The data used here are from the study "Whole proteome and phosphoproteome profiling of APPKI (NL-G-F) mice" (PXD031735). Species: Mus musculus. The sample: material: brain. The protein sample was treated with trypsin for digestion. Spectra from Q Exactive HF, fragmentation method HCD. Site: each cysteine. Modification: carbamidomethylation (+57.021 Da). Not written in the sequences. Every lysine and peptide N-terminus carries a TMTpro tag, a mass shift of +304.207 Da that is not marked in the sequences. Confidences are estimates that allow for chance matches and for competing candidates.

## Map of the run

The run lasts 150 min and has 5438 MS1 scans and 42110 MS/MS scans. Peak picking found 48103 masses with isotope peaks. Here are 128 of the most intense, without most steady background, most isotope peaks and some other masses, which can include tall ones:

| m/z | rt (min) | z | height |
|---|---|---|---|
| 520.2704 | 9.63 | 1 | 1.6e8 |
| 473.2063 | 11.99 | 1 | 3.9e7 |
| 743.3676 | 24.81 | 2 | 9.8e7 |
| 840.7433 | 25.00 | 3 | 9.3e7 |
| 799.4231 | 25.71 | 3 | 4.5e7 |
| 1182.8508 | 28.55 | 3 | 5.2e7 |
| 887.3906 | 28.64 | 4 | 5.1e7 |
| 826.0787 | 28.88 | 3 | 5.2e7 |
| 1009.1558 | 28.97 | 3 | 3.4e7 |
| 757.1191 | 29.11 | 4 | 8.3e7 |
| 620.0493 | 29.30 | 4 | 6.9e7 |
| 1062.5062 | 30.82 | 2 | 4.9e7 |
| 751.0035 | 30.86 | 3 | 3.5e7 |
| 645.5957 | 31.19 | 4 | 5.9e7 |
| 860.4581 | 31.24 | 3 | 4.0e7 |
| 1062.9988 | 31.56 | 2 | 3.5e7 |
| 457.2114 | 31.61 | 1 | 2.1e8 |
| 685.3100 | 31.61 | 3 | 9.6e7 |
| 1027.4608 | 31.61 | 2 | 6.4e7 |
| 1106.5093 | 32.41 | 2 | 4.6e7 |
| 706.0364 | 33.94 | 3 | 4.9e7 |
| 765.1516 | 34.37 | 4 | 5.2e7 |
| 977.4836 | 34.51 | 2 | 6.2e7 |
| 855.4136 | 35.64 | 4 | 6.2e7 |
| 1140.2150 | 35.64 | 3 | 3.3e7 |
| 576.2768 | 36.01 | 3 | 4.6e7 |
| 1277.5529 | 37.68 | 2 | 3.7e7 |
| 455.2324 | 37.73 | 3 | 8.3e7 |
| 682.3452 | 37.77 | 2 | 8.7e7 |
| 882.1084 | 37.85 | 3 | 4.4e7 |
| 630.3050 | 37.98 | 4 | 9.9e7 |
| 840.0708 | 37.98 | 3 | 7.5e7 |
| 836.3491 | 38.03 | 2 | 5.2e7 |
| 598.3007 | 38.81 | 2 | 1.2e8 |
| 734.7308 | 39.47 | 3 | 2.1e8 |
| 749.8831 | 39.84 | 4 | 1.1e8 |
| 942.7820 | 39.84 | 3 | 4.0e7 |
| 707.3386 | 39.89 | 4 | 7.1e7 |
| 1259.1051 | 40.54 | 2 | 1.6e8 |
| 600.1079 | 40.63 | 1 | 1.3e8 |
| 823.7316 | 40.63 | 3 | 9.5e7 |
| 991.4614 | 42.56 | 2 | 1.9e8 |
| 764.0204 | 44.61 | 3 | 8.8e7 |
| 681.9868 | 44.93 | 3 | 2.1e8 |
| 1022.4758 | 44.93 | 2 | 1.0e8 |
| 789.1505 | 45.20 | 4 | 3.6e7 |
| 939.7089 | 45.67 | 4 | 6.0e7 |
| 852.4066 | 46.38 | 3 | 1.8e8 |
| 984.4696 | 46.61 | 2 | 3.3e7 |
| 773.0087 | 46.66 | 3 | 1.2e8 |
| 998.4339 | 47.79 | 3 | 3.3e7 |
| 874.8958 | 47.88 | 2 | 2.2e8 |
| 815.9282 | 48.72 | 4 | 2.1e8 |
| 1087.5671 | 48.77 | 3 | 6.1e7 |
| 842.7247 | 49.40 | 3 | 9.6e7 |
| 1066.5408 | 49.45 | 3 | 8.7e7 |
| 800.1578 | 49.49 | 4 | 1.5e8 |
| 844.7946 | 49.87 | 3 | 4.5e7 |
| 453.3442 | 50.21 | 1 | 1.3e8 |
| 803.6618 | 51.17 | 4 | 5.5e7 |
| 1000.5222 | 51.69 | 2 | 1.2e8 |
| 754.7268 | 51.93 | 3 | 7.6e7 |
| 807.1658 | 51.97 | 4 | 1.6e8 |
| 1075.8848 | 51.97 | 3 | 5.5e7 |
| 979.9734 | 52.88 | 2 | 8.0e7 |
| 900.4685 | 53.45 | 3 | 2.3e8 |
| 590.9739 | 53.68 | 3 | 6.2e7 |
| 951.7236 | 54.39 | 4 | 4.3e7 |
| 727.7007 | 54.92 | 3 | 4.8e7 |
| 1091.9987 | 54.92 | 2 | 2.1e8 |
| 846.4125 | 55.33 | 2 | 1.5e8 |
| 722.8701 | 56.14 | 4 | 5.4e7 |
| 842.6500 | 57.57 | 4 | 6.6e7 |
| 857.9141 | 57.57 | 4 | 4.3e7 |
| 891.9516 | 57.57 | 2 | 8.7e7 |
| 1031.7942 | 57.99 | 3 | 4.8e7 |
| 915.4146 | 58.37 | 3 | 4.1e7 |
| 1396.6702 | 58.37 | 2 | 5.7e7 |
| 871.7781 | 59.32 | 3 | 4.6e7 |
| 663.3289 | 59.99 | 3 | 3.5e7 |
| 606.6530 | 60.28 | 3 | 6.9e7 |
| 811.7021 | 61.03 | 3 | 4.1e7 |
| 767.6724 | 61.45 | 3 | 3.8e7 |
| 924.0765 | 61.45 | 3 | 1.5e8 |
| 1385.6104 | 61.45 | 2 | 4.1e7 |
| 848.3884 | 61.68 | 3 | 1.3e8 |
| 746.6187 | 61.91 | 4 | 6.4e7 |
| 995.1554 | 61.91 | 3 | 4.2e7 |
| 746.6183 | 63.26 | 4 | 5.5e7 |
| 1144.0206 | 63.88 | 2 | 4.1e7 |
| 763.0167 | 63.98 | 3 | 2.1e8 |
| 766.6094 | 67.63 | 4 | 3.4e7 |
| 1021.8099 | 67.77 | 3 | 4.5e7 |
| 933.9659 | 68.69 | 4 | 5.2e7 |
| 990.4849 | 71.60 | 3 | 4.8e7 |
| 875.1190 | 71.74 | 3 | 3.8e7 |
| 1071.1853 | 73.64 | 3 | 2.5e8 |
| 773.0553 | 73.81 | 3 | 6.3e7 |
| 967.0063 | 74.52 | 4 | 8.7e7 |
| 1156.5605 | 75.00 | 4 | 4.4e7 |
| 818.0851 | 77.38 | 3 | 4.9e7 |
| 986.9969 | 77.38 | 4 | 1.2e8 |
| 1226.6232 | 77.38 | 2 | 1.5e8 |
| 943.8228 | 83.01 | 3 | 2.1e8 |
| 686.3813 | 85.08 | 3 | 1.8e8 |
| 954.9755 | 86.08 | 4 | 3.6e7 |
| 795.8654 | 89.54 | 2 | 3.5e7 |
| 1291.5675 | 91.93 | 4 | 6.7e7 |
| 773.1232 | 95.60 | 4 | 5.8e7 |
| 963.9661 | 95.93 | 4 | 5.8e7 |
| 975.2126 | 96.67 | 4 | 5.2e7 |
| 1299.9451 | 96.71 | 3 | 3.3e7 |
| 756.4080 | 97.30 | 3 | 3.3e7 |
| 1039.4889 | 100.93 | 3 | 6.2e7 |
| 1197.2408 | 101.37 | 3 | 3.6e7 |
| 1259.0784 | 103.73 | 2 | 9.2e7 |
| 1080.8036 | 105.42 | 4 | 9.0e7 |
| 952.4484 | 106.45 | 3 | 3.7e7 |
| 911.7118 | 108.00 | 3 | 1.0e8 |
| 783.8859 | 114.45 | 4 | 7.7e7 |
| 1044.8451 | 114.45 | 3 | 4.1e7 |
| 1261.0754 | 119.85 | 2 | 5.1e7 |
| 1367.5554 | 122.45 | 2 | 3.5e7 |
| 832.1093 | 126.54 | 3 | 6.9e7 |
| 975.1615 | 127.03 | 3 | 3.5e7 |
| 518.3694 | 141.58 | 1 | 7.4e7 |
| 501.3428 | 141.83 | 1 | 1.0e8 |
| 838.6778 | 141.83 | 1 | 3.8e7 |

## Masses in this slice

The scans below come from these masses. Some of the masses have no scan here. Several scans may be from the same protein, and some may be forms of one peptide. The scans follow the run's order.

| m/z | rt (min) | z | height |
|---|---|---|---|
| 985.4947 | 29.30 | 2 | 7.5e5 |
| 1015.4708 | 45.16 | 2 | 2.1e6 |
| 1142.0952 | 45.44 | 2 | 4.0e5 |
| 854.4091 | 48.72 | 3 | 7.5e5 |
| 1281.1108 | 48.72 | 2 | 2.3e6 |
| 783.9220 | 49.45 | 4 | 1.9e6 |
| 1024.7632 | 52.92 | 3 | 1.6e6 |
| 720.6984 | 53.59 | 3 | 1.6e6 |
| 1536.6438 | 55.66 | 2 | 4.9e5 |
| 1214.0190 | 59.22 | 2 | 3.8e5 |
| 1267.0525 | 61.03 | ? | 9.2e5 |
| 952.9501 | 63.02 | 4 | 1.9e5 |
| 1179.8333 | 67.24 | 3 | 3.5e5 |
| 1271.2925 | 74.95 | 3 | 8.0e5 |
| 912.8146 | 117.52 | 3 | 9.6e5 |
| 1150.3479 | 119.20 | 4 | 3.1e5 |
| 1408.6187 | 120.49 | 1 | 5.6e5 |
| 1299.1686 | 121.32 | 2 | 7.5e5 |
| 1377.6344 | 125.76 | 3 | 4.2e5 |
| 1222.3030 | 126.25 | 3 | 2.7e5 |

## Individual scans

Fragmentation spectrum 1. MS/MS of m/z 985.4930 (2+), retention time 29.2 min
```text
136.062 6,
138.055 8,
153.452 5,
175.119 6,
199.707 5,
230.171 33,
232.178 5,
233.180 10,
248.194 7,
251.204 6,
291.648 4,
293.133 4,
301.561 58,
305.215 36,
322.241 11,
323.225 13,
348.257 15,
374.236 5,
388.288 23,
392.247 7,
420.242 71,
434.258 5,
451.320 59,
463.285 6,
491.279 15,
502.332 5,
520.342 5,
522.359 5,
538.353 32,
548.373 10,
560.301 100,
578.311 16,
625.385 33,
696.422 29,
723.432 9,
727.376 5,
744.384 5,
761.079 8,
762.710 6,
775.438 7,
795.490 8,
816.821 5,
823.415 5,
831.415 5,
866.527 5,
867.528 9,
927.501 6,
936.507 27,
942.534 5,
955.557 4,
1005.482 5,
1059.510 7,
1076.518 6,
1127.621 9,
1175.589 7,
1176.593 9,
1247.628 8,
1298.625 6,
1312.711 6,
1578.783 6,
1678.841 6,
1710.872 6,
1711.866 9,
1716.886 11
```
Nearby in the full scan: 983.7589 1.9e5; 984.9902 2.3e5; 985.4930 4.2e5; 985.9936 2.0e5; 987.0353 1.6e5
Peak annotations:
451.320 → y1 +K
538.353 → y2 +S
625.385 → y3 +S
696.422 → y4 +A
795.490 → y5 +V
866.527 → y6 +A
1127.621 → y9 +SSS
420.242 → b1 +D
491.279 → b2 +A
578.311 → b3 +S
520.342 → y2-H2O
560.301 → b3-H2O
744.384 → b5-H3PO4
831.415 → b6-H3PO4
1005.482 → b8-H3PO4
1076.518 → b9-H3PO4
1175.589 → b10-H3PO4
392.247 → a1
463.285 → a2
305.215 → tag ion
867.528 → y6 iso1
1176.593 → b10-H3PO4 iso1
Possible peptides:
1. DASPS(+79.97)SSSAVASSK picked at isotope +1 (more likely than not)
2. DAS(+79.97)PSSSSAVASSK picked at isotope +1 (less likely)
The peaks do not settle the modification site.

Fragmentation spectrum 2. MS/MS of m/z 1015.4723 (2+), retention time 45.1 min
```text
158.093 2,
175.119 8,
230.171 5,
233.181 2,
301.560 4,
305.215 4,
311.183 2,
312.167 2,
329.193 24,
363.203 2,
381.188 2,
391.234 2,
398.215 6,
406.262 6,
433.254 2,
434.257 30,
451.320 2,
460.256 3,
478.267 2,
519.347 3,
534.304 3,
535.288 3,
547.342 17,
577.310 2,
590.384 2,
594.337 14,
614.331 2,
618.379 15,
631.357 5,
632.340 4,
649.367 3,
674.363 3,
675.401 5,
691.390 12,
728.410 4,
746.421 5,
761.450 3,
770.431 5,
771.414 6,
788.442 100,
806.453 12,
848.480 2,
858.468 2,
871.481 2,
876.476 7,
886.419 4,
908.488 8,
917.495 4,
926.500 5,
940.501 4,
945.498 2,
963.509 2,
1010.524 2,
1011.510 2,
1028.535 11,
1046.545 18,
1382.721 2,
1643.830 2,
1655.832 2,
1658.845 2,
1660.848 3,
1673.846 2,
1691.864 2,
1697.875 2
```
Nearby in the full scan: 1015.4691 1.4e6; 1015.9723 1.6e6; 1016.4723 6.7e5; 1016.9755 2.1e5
Peak annotations:
175.119 → y1 +R
329.193 → y3 +PG
886.419 → y8
434.257 → b1 +E
547.342 → b2 +L
618.379 → b3 +A
675.401 → b4 +G
876.476 → b6 +NS
963.509 → b7 +S
158.093 → y1-NH3
311.183 → y3-H2O
312.167 → y3-NH3
398.215 → y4-H3PO4
594.337 → y6-H3PO4
691.390 → y7-H3PO4
788.442 → y8-H3PO4
858.468 → b6-H2O
945.498 → b7-H2O
1046.545 → b8-H3PO4
406.262 → a1
519.347 → a2
590.384 → a3
848.480 → a6
391.234 → internal-PPPV
305.215 → tag ion
Possible peptides:
1. ELAGNSST(+79.97)PPPVS(+79.97)PGR (almost certain)

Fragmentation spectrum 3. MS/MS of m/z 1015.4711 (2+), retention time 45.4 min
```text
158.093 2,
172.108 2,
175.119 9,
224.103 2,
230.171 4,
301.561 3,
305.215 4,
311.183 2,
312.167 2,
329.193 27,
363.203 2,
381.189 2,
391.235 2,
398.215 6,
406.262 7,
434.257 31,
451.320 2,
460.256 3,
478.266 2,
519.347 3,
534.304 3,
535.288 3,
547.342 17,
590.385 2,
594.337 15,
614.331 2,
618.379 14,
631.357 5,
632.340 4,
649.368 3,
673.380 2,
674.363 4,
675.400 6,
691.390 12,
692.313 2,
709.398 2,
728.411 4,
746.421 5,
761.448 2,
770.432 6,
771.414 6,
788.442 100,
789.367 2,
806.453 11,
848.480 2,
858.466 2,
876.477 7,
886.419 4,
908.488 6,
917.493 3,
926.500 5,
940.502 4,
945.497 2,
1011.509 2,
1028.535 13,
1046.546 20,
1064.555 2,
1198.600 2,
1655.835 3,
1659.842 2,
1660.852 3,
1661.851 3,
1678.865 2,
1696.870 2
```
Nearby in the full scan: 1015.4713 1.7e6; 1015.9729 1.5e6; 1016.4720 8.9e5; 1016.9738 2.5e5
Same precursor as scan 2 and at about the same time. Shared peaks include that scan's b1, b2, b3, b4, b6, y1, y3 and y8.
Peak annotations:
175.119 → y1 +R
329.193 → y3 +PG
692.313 → y6 +PVS(+79.97)
789.367 → y7 +P
886.419 → y8 +P
434.257 → b1 +E
547.342 → b2 +L
618.379 → b3 +A
675.400 → b4 +G
876.477 → b6 +NS
158.093 → y1-NH3
311.183 → y3-H2O
312.167 → y3-NH3
398.215 → y4-H3PO4
594.337 → y6-H3PO4
691.390 → y7-H3PO4
788.442 → y8-H3PO4
858.466 → b6-H2O
945.497 → b7-H2O
1046.546 → b8-H3PO4
406.262 → a1
519.347 → a2
590.385 → a3
848.480 → a6
391.235 → internal-PPPV
305.215 → tag ion
Possible peptides:
1. ELAGNSST(+79.97)PPPVS(+79.97)PGR (more likely than not)
2. ELAGNSS(+79.97)TPPPVS(+79.97)PGR (less likely)
The peaks do not settle the modification site.

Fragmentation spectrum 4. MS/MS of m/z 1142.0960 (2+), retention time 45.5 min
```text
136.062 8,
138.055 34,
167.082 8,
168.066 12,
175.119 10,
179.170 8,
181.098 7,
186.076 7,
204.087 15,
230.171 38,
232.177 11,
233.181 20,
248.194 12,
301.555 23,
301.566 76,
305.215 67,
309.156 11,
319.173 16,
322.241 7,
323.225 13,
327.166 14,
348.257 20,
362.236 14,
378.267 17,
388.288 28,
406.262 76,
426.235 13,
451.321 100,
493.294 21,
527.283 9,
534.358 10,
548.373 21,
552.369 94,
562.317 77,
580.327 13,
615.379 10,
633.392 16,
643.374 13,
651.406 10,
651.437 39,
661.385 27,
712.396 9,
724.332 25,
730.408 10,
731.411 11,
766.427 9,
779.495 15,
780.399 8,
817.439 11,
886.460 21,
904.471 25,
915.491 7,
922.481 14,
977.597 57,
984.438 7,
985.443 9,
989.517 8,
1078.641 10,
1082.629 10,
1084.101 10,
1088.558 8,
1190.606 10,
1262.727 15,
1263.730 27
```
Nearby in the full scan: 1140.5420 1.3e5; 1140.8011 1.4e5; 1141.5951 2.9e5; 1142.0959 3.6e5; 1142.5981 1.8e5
Peak annotations:
451.321 → y1 +K
552.369 → y2 +T
651.437 → y3 +V
779.495 → y4 +Q
977.597 → y6 +PT
1078.641 → y7 +T
1262.727 → y9 +PS
406.262 → b1 +T
493.294 → b2 +S
580.327 → b3 +S
766.427 → b5 +VS
534.358 → y2-H2O
562.317 → b3-H2O
661.385 → b4-H2O
922.481 → b7-H3PO4
378.267 → a1
309.156 → internal-PTQ-H2O
327.166 → internal-PTQ
426.235 → internal-PTQV
527.283 → internal-PTQVT
305.215 → tag ion
1263.730 → y9 iso1
Possible peptides:
1. TSSVSSS(+79.97)PSTPTQVTK picked at isotope +1 (about even)
2. TSSVSS(+79.97)SPSTPTQVTK picked at isotope +1 (about even)
The peaks do not settle the modification site.

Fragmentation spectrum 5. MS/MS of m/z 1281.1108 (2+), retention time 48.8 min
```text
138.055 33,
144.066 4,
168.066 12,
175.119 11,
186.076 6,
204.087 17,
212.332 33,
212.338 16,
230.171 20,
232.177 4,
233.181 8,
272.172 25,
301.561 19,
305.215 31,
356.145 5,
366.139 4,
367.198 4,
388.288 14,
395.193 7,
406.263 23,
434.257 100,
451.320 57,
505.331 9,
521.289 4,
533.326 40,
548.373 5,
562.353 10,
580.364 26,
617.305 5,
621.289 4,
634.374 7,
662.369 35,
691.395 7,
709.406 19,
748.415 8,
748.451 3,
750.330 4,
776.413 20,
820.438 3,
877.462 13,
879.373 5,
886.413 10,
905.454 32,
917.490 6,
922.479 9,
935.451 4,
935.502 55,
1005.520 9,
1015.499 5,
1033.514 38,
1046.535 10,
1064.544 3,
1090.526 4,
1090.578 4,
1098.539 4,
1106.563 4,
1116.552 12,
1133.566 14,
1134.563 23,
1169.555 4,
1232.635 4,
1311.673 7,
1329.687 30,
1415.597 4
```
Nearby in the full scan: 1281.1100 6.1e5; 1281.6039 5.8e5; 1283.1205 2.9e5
Peak annotations:
451.320 → y1 +K
580.364 → y2 +E
709.406 → y3 +E
935.502 → y5 +PE
1064.544 → y6 +E
434.257 → b1 +E
533.326 → b2 +V
662.369 → b3 +E
776.413 → b4 +N
905.454 → b5 +E
1033.514 → b6 +Q
1134.563 → b7 +T
562.353 → y2-H2O
691.395 → y3-H2O
820.438 → y4-H2O
917.490 → y5-H2O
1046.535 → y6-H2O
1133.566 → y7-H3PO4
1232.635 → y8-H3PO4
1329.687 → y9-H3PO4
1015.499 → b6-H2O
1116.552 → b7-H2O
406.263 → a1
505.331 → a2
634.374 → a3
748.415 → a4
877.462 → a5
1005.520 → a6
1106.563 → a7
356.145 → internal-EPE
305.215 → tag ion
Possible peptides:
1. EVENEQTPVS(+79.97)EPEEEK (almost certain)

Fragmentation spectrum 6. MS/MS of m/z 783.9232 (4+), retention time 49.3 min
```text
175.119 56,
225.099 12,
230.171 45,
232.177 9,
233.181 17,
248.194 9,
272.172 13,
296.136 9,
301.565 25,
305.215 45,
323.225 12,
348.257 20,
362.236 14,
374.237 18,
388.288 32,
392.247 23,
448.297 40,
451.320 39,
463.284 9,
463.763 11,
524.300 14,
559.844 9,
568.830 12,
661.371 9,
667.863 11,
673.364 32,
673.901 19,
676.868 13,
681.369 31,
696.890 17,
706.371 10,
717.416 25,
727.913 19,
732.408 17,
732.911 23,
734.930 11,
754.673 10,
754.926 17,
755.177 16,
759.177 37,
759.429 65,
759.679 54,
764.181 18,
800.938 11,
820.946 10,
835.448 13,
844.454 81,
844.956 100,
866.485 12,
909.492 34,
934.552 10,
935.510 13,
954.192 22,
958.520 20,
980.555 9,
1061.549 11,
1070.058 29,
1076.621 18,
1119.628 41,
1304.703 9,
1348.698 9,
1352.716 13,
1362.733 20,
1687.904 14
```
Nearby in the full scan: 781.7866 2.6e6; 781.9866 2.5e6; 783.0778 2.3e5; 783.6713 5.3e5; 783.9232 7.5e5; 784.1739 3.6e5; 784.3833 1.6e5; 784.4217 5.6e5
Peak annotations:
175.119 → y1 +R
673.364 → y6
463.763 → y8++ +PR
568.830 → y10++ +PL
661.371 → y12++ +GQ
696.890 → y13++ +A
732.408 → y14++ +A
800.938 → y15++ +H
1687.904 → y16 +S
844.454 → y16++
362.236 → b1 +G
463.284 → b2 +T
448.297 → b3++ +K
909.492 → y8-NH3
1119.628 → y10-NH3
1304.703 → y12-NH3
835.448 → y16-H2O++
1070.058 → y21-H3PO4++
559.844 → b6-H3PO4++
673.901 → b8-H3PO4++
717.416 → b9-H3PO4++
1362.733 → b21-H2O++
759.177 → parent-H3PO4++++
225.099 → internal-SH
296.136 → internal-SHA
305.215 → tag ion
732.911 → y14++ iso1
759.429 → parent-H3PO4++++ iso1
759.679 → parent-H3PO4++++ iso2
844.956 → y16++ iso1
Possible peptides:
1. GTKPGS(+79.97)LDSHAAGQPLPRPSVSQR picked at isotope +1 (almost certain)

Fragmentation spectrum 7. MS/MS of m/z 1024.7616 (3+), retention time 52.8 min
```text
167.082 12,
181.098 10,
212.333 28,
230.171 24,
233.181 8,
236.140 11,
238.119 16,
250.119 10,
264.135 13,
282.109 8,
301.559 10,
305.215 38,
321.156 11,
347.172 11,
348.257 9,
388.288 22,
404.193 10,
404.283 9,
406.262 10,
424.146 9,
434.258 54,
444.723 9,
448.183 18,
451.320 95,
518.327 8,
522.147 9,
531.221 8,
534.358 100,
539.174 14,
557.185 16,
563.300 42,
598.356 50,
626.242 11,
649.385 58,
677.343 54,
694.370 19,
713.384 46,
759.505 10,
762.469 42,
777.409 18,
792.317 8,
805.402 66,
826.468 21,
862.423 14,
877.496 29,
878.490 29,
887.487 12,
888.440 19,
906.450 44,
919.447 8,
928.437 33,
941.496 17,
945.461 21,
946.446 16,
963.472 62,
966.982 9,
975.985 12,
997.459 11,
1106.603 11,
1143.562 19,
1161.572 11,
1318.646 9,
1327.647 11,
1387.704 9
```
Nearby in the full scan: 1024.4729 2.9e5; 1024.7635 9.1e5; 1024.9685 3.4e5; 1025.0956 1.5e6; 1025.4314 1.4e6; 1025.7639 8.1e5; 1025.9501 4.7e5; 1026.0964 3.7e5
Peak annotations:
451.320 → y1 +K
598.356 → y2 +M(+15.99)
713.384 → y3 +D
826.468 → y4 +L
941.496 → y5 +D
434.258 → b1 +E
563.300 → b2 +E
677.343 → b3 +N
805.402 → b4 +Q
906.450 → b5 +T
963.472 → b6 +G
1161.572 → b8 +PT
534.358 → y2-CH4SO
649.385 → y3-CH4SO
762.469 → y4-CH4SO
877.496 → y5-CH4SO
888.440 → b5-H2O
945.461 → b6-H2O
946.446 → b6-NH3
1143.562 → b8-H2O
406.262 → a1
777.409 → a4
305.215 → tag ion
Possible peptides:
1. EENQTGPTTT(+79.97)PS(+79.97)DT(+79.97)QDLDM(+15.99)K (about even)
2. EENQTGPTT(+79.97)T(+79.97)PS(+79.97)DTQDLDM(+15.99)K (less likely)
3. EENQTGPTT(+79.97)T(+79.97)PSDT(+79.97)QDLDM(+15.99)K (less likely)
4. EENQTGPTT(+79.97)TPS(+79.97)DT(+79.97)QDLDM(+15.99)K (less likely)
The peaks do not settle the modification site.

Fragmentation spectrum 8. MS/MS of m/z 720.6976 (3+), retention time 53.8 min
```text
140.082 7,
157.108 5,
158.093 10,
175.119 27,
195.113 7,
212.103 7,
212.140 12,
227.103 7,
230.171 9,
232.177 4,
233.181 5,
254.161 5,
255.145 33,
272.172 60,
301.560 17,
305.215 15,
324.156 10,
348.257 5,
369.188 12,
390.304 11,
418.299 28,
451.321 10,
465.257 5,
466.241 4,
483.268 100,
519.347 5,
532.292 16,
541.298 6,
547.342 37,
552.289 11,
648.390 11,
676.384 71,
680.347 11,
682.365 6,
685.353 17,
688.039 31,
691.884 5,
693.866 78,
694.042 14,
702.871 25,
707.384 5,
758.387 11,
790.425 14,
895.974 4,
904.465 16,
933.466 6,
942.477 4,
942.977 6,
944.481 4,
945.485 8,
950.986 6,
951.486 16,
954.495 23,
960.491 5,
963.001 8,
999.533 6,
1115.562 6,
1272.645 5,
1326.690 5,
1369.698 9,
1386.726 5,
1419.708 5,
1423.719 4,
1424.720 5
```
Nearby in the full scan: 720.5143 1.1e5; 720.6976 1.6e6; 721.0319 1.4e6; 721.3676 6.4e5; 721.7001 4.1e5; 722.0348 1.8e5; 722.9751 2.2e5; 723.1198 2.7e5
Peak annotations:
175.119 → y1 +R
272.172 → y2 +P
483.268 → y4 +PN
418.299 → b1 +L
547.342 → b2 +E
676.384 → b3 +E
999.533 → b6 +PPE
691.884 → b9++ +LNR
157.108 → y1-H2O
158.093 → y1-NH3
254.161 → y2-H2O
255.145 → y2-NH3
369.188 → y3-NH3
465.257 → y4-H2O
466.241 → y4-NH3
552.289 → y5-H3PO4
680.347 → y6-H3PO4
532.292 → y9-H3PO4++
1386.726 → y12-H3PO4
693.866 → y12-H3PO4++
758.387 → y13-H3PO4++
790.425 → b11-H3PO4++
895.974 → b13-H3PO4++
390.304 → a1
519.347 → a2
648.390 → a3
688.039 → parent-H3PO4+++
195.113 → internal-PP
212.103 → internal-PN
227.103 → internal-EP
324.156 → internal-EPP
707.384 → internal-PPELNR
305.215 → tag ion
Possible peptides:
1. LEEPPELNRQS(+79.97)PNPR (almost certain)

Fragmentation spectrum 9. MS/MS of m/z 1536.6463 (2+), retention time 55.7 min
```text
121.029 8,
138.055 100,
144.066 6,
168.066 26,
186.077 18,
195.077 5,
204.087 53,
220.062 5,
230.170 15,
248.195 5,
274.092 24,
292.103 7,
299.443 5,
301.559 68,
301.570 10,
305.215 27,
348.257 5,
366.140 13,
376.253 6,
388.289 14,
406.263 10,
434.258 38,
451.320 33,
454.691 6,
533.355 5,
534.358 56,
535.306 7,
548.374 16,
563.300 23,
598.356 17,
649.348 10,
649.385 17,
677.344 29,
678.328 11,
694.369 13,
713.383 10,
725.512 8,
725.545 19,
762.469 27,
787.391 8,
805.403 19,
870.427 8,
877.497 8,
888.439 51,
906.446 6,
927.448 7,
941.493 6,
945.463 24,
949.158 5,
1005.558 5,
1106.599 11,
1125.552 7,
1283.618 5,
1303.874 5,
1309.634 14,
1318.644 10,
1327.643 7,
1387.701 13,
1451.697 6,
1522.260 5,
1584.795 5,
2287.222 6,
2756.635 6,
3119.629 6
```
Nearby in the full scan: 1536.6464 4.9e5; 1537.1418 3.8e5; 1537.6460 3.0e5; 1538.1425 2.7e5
Peak annotations:
451.320 → y1 +K
598.356 → y2 +M(+15.99)
713.383 → y3 +D
941.493 → y5 +DL
434.258 → b1 +E
563.300 → b2 +E
677.344 → b3 +N
805.403 → b4 +Q
906.446 → b5 +T
534.358 → y2-CH4SO
649.385 → y3-CH4SO
762.469 → y4-CH4SO
877.497 → y5-CH4SO
1005.558 → y6-CH4SO
1106.599 → y7-CH4SO
1451.697 → y10-H3PO4
787.391 → b4-H2O
888.439 → b5-H2O
945.463 → b6-H2O
406.263 → a1
535.306 → a2
649.348 → a3
305.215 → tag ion
Possible peptides:
1. EENQTGPT(+79.97)TT(+79.97)PS(+79.97)DTQDLDM(+15.99)K (less likely)
2. EENQTGPTT(+79.97)T(+79.97)PS(+79.97)DTQDLDM(+15.99)K (less likely)
3. EENQTGPTT(+79.97)T(+79.97)PSDT(+79.97)QDLDM(+15.99)K (less likely)
4. EENQTGPT(+79.97)TT(+79.97)PSDT(+79.97)QDLDM(+15.99)K (less likely)
The peaks do not settle the modification site.

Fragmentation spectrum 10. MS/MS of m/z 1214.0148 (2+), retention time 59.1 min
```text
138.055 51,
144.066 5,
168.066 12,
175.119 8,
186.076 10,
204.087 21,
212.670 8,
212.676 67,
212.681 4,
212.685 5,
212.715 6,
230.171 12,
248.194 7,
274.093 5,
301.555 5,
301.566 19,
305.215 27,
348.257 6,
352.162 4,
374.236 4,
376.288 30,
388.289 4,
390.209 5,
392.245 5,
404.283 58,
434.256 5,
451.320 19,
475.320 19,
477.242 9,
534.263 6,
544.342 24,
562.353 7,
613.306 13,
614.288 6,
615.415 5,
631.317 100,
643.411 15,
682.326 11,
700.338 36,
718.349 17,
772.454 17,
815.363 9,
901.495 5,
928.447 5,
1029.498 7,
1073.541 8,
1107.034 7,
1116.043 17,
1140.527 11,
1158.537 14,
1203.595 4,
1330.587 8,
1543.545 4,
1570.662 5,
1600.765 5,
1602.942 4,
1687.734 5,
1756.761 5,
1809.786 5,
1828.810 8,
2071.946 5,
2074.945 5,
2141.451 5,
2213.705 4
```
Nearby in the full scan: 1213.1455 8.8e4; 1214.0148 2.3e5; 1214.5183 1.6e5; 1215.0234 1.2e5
Peak annotations:
175.119 → y1 +R
390.209 → y3 +QS
477.242 → y4 +S
534.263 → y5 +G
631.317 → y6 +P
404.283 → b1 +V
475.320 → b2 +A
613.306 → y6-H2O
614.288 → y6-NH3
700.338 → y7-H3PO4
815.363 → y8-H3PO4
928.447 → y9-H3PO4
1029.498 → y10-H3PO4
1158.537 → y11-H3PO4
1330.587 → y13-H3PO4
1687.734 → y16-H3PO4
544.342 → b3-H3PO4
643.411 → b4-H3PO4
772.454 → b5-H3PO4
901.495 → b6-H3PO4
1073.541 → b8-H3PO4
376.288 → a1
305.215 → tag ion
Possible peptides:
1. VAS(+79.97)VEEGDETLDS(+79.97)PGSQSR (highly likely)

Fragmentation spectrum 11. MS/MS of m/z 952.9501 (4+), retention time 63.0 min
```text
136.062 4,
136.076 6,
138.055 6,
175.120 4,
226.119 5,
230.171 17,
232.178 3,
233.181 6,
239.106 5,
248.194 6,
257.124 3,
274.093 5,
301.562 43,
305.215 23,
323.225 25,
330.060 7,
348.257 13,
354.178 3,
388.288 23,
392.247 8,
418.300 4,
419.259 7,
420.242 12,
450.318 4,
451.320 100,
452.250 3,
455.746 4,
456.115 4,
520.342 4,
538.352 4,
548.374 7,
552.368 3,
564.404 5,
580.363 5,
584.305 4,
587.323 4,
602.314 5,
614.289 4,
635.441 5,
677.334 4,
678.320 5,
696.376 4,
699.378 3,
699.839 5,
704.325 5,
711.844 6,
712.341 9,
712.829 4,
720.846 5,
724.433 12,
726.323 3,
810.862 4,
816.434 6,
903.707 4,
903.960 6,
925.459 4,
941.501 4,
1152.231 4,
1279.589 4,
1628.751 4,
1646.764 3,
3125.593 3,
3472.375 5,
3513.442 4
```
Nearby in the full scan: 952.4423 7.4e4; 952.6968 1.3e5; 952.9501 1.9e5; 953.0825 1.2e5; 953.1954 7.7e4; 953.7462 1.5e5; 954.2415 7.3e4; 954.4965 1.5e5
Peak annotations: -
Possible peptides: no reliable match

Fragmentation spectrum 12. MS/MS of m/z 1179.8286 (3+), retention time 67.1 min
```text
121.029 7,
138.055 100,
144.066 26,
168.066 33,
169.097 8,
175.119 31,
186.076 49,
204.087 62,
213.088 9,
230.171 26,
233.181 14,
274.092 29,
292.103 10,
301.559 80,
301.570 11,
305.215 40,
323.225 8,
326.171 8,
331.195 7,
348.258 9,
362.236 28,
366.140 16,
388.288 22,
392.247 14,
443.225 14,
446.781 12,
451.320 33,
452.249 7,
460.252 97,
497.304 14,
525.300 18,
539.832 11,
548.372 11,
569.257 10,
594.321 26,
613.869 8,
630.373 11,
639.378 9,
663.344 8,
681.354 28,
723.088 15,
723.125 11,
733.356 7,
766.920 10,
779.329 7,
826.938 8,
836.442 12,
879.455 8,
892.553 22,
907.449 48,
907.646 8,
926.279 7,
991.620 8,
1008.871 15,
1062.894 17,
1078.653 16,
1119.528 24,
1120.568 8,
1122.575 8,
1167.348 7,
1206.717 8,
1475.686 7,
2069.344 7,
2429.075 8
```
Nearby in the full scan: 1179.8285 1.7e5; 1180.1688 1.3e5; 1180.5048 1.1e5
Peak annotations:
175.119 → y1 +R
460.252 → y4 +PST
892.553 → y5 +K
446.781 → y5++
991.620 → y6 +V
1078.653 → y7 +S
539.832 → y7++
1206.717 → y8 +Q
639.378 → y9++ +A
362.236 → b1 +G
525.300 → b2 +Y
779.329 → b4 +SS(+79.97)
443.225 → y4-NH3
630.373 → y9-H2O++
766.920 → y12-H3PO4++
594.321 → b3-H2O
681.354 → b4-H3PO4
907.449 → b6-H3PO4
1119.528 → b8-H3PO4
1475.686 → b11-H3PO4
497.304 → a2
326.171 → internal-PDI
569.257 → internal-PDIQD
305.215 → tag ion
Possible peptides:
1. GYSS(+79.97)PEPDIQDS(+79.97)S(+79.97)GS(+79.97)EAQSVKPSTR (about even)
2. GYS(+79.97)SPEPDIQDS(+79.97)S(+79.97)GS(+79.97)EAQSVKPSTR (about even)
The peaks do not settle the modification site.

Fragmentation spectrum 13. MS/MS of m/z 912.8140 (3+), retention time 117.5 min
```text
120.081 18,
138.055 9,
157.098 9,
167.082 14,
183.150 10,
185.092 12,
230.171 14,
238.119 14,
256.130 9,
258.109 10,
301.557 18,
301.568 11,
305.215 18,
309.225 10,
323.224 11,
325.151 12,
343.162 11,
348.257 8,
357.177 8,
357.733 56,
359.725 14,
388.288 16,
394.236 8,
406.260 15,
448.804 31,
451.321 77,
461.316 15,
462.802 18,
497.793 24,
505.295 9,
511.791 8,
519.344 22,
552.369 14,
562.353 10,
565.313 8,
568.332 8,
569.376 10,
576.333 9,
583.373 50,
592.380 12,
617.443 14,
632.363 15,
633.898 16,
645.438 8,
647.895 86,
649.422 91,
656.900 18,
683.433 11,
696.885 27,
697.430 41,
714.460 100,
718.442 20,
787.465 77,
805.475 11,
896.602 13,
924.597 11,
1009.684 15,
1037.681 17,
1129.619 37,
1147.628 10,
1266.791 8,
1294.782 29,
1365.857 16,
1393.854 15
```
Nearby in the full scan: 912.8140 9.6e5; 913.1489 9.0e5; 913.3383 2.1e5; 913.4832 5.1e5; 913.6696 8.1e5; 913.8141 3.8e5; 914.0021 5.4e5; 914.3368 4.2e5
Peak annotations:
451.321 → y1 +K
552.369 → y2 +T
649.422 → y3 +P
461.316 → b1 +R
645.438 → b3 +AL
323.224 → b3++
511.791 → b6++ +S(+79.97)PL
568.332 → b7++ +L
632.363 → b8++ +Q
696.885 → b9++ +E
718.442 → y4-H3PO4
359.725 → y4-H3PO4++
805.475 → y5-H3PO4
1147.628 → y9-H3PO4
714.460 → b4-H3PO4
357.733 → b4-H3PO4++
406.260 → b5-H3PO4++
924.597 → b6-H3PO4
462.802 → b6-H3PO4++
1037.681 → b7-H3PO4
519.344 → b7-H3PO4++
583.373 → b8-H3PO4++
1294.782 → b9-H3PO4
647.895 → b9-H3PO4++
1393.854 → b10-H3PO4
697.430 → b10-H3PO4++
617.443 → a3
157.098 → internal-PS-CO
167.082 → internal-PS-H2O
185.092 → internal-PS
238.119 → internal-PSA-H2O
256.130 → internal-PSA
258.109 → internal-QE
343.162 → internal-PSAS
357.177 → internal-QEV
305.215 → tag ion
Possible peptides:
1. RALS(+79.97)PLLQEVPSASSS(+79.97)PTK (highly likely)

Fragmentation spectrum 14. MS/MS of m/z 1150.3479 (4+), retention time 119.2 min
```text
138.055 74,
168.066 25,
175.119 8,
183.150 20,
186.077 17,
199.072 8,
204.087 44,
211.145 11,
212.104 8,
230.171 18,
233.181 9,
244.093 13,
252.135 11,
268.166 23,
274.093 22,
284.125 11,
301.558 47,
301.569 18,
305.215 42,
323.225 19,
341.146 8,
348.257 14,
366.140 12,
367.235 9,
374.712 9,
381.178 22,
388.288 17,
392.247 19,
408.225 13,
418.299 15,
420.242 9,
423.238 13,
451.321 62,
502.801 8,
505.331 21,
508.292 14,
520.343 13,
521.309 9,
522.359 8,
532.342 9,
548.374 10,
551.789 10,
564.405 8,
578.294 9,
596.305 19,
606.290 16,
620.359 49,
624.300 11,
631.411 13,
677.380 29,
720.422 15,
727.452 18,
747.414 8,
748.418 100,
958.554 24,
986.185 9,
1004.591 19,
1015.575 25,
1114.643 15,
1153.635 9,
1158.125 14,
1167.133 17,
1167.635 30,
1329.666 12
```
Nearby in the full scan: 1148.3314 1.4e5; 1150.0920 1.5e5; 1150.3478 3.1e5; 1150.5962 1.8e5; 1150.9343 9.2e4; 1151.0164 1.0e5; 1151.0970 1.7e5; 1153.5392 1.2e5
Peak annotations:
451.321 → y1 +K
551.789 → y6++
392.247 → b1 +S
505.331 → b2 +L
620.359 → b3 +D
677.380 → b4 +G
748.418 → b5 +A
958.554 → b7 +PI
1015.575 → b8 +G
1114.643 → b9 +V
520.343 → y2-H3PO4
1004.591 → y6-H3PO4
502.801 → y6-H3PO4++
1167.133 → y19-H3PO4++
720.422 → a5
212.104 → internal-GPG
244.093 → internal-DGA
252.135 → internal-PPG
268.166 → internal-PIG
284.125 → internal-PGE
341.146 → internal-DGAP
367.235 → internal-PIGV
381.178 → internal-PPGE
408.225 → internal-PGPGV
521.309 → internal-PGPGVI
305.215 → tag ion
1167.635 → y19-H3PO4++ iso1
Possible peptides:
1. SLDGAPIGVVDQSPPGEGSVPGPGVISYTTIQDGRRDS(+79.97)K picked at isotope +1 (highly likely)

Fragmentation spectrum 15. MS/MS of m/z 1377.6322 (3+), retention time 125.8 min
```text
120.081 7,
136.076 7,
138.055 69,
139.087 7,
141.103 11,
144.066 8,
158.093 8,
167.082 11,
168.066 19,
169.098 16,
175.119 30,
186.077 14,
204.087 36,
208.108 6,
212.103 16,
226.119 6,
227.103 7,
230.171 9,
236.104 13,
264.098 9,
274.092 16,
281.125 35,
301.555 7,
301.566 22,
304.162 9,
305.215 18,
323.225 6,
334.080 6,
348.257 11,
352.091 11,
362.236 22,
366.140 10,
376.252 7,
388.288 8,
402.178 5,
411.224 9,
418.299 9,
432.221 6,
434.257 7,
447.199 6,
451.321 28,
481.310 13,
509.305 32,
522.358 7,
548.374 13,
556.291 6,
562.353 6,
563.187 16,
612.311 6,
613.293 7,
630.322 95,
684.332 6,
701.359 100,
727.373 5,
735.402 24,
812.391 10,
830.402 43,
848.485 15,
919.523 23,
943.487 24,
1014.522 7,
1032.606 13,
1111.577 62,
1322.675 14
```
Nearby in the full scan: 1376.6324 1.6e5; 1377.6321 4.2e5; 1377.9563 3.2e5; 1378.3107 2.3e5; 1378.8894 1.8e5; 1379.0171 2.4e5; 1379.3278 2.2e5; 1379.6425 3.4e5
Peak annotations:
175.119 → y1 +R
304.162 → y2 +E
432.221 → y3 +Q
630.322 → y5 +PT
701.359 → y6 +A
830.402 → y7 +E
943.487 → y8 +L
1014.522 → y9 +A
1111.577 → y10 +P
556.291 → y10++
1322.675 → y12 +PN
362.236 → b1 +G
509.305 → b2 +F
735.402 → b4 +PE
848.485 → b5 +L
919.523 → b6 +A
1032.606 → b7 +L
158.093 → y1-NH3
612.311 → y5-H2O
613.293 → y5-NH3
684.332 → y6-NH3
812.391 → y7-H2O
481.310 → a2
141.103 → internal-AP-CO
169.098 → internal-AP
212.103 → internal-PN
227.103 → internal-PE
334.080 → internal-PSS(+79.97)-H2O
352.091 → internal-PSS(+79.97)
411.224 → internal-PELA
563.187 → internal-PSS(+79.97)PN
120.081 → immonium F
305.215 → tag ion
Possible peptides:
1. GFPELALGT(+79.97)QDAGSEGAADDVAPSS(+79.97)PNPALEAPTQER picked at isotope +1 (about even)
2. GFPELALGTQDAGSEGAADDVAPS(+79.97)S(+79.97)PNPALEAPTQER picked at isotope +1 (less likely)
3. GFPELALGTQDAGS(+79.97)EGAADDVAPSS(+79.97)PNPALEAPTQER picked at isotope +1 (less likely)
4. GFPELALGT(+79.97)QDAGSEGAADDVAPS(+79.97)SPNPALEAPTQER picked at isotope +1 (less likely)
The peaks do not settle the modification site.

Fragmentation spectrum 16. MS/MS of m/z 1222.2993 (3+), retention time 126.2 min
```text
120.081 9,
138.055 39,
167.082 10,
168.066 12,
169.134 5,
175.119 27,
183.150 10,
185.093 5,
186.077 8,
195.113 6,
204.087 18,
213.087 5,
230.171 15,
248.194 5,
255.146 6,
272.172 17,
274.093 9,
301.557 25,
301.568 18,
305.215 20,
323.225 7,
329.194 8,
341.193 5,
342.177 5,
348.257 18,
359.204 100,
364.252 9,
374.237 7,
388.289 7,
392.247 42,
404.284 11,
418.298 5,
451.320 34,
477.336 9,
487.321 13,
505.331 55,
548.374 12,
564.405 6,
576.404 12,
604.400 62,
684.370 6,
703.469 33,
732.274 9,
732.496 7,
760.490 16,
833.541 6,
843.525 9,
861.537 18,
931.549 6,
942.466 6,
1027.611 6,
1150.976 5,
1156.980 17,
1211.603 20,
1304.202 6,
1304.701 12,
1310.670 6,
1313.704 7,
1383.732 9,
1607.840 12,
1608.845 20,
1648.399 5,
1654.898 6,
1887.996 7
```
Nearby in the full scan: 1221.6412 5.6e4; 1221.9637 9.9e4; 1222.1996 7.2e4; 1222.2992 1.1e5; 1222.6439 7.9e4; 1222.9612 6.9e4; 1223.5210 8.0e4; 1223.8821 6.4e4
Peak annotations:
175.119 → y1 +R
272.172 → y2 +P
359.204 → y3 +S
684.370 → y6 +PLD
942.466 → y9 +GNS
1211.603 → y12 +PTA
1310.670 → y13 +V
1607.840 → y16 +PLS
392.247 → b1 +S
505.331 → b2 +L
604.400 → b3 +V
703.469 → b4 +V
760.490 → b5 +G
861.537 → b6 +T
255.146 → y2-NH3
341.193 → y3-H2O
342.177 → y3-NH3
487.321 → b2-H2O
843.525 → b6-H2O
1027.611 → b8-H3PO4
364.252 → a1
477.336 → a2
576.404 → a3
732.496 → a5
833.541 → a6
167.082 → internal-SP-H2O
185.093 → internal-SP
305.215 → tag ion
1608.845 → y16 iso1
Possible peptides:
1. SLVVGTPS(+79.97)PTLSRPLS(+79.97)PLSVPTAGNSPLDSPR picked at isotope +1 (about even)
2. SLVVGTPS(+79.97)PTLS(+79.97)RPLSPLSVPTAGNSPLDSPR picked at isotope +1 (less likely)
3. SLVVGTPS(+79.97)PT(+79.97)LSRPLSPLSVPTAGNSPLDSPR picked at isotope +1 (less likely)
The peaks do not settle the modification site.

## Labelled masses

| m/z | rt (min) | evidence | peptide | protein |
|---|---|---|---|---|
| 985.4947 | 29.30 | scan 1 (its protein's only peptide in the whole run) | DASPS(+79.97)SSSAVASSK picked at isotope +1 (site uncertain) | Pphln1 (rests on one peptide) |
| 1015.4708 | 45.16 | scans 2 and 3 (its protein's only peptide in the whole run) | ELAGNSST(+79.97)PPPVS(+79.97)PGR | Bcl11b (rests on one peptide) |
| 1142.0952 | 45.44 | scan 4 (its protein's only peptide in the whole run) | TSSVSSS(+79.97)PSTPTQVTK picked at isotope +1 (site uncertain) | Prkag2 (rests on one peptide) |
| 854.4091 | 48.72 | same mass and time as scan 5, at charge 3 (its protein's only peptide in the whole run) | EVENEQTPVS(+79.97)EPEEEK | Epb41l2 (rests on one peptide) |
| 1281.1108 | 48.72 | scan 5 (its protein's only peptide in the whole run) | EVENEQTPVS(+79.97)EPEEEK | Epb41l2 (rests on one peptide) |
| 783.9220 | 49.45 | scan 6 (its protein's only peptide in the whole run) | GTKPGS(+79.97)LDSHAAGQPLPRPSVSQR picked at isotope +1 | Plch2 (rests on one peptide) |
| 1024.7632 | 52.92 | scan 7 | EENQTGPTTT(+79.97)PS(+79.97)DT(+79.97)QDLDM(+15.99)K (site uncertain) | Palm |
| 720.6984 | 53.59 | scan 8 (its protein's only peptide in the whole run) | LEEPPELNRQS(+79.97)PNPR | Irf2bp2 (rests on one peptide) |
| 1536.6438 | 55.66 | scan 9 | EENQTGPT(+79.97)TT(+79.97)PS(+79.97)DTQDLDM(+15.99)K (only a guess) | Palm, if the peptide is right |
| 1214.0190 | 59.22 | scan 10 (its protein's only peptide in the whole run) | VAS(+79.97)VEEGDETLDS(+79.97)PGSQSR | Plch2 (rests on one peptide) |
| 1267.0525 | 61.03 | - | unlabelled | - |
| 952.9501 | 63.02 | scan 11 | unlabelled | - |
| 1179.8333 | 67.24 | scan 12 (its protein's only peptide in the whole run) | GYSS(+79.97)PEPDIQDS(+79.97)S(+79.97)GS(+79.97)EAQSVKPSTR (site uncertain) | Osbpl8 (rests on one peptide) |
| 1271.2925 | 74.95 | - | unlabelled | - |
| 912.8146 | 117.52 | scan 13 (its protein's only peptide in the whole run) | RALS(+79.97)PLLQEVPSASSS(+79.97)PTK | Pcdh17 (rests on one peptide) |
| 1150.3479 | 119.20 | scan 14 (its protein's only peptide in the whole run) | SLDGAPIGVVDQSPPGEGSVPGPGVISYTTIQDGRRDS(+79.97)K picked at isotope +1 | Epb41l2 (rests on one peptide) |
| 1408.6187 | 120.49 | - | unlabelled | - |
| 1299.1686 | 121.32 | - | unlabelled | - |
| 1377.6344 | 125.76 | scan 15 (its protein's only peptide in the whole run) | GFPELALGT(+79.97)QDAGSEGAADDVAPSS(+79.97)PNPALEAPTQER picked at isotope +1 (only a guess) | Plch2, if the peptide is right (rests on one peptide) |
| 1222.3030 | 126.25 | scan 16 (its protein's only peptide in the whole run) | SLVVGTPS(+79.97)PTLSRPLS(+79.97)PLSVPTAGNSPLDSPR picked at isotope +1 (only a guess) | Mast3, if the peptide is right (rests on one peptide) |

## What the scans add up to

- Scans 5 and 14: 2 peptides of Band 4.1-like protein 2 (Epb41l2, O70318). These scans cover residues 29-44 and 543-581 of its 988 residues.
- Scans 6 and 10: 2 peptides of 1-phosphatidylinositol 4,5-bisphosphate phosphodiesterase eta-2 (Plch2, A2AP18). These scans cover residues 674-692 and 982-1005 of its 1501 residues. Scan 15 may belong here too.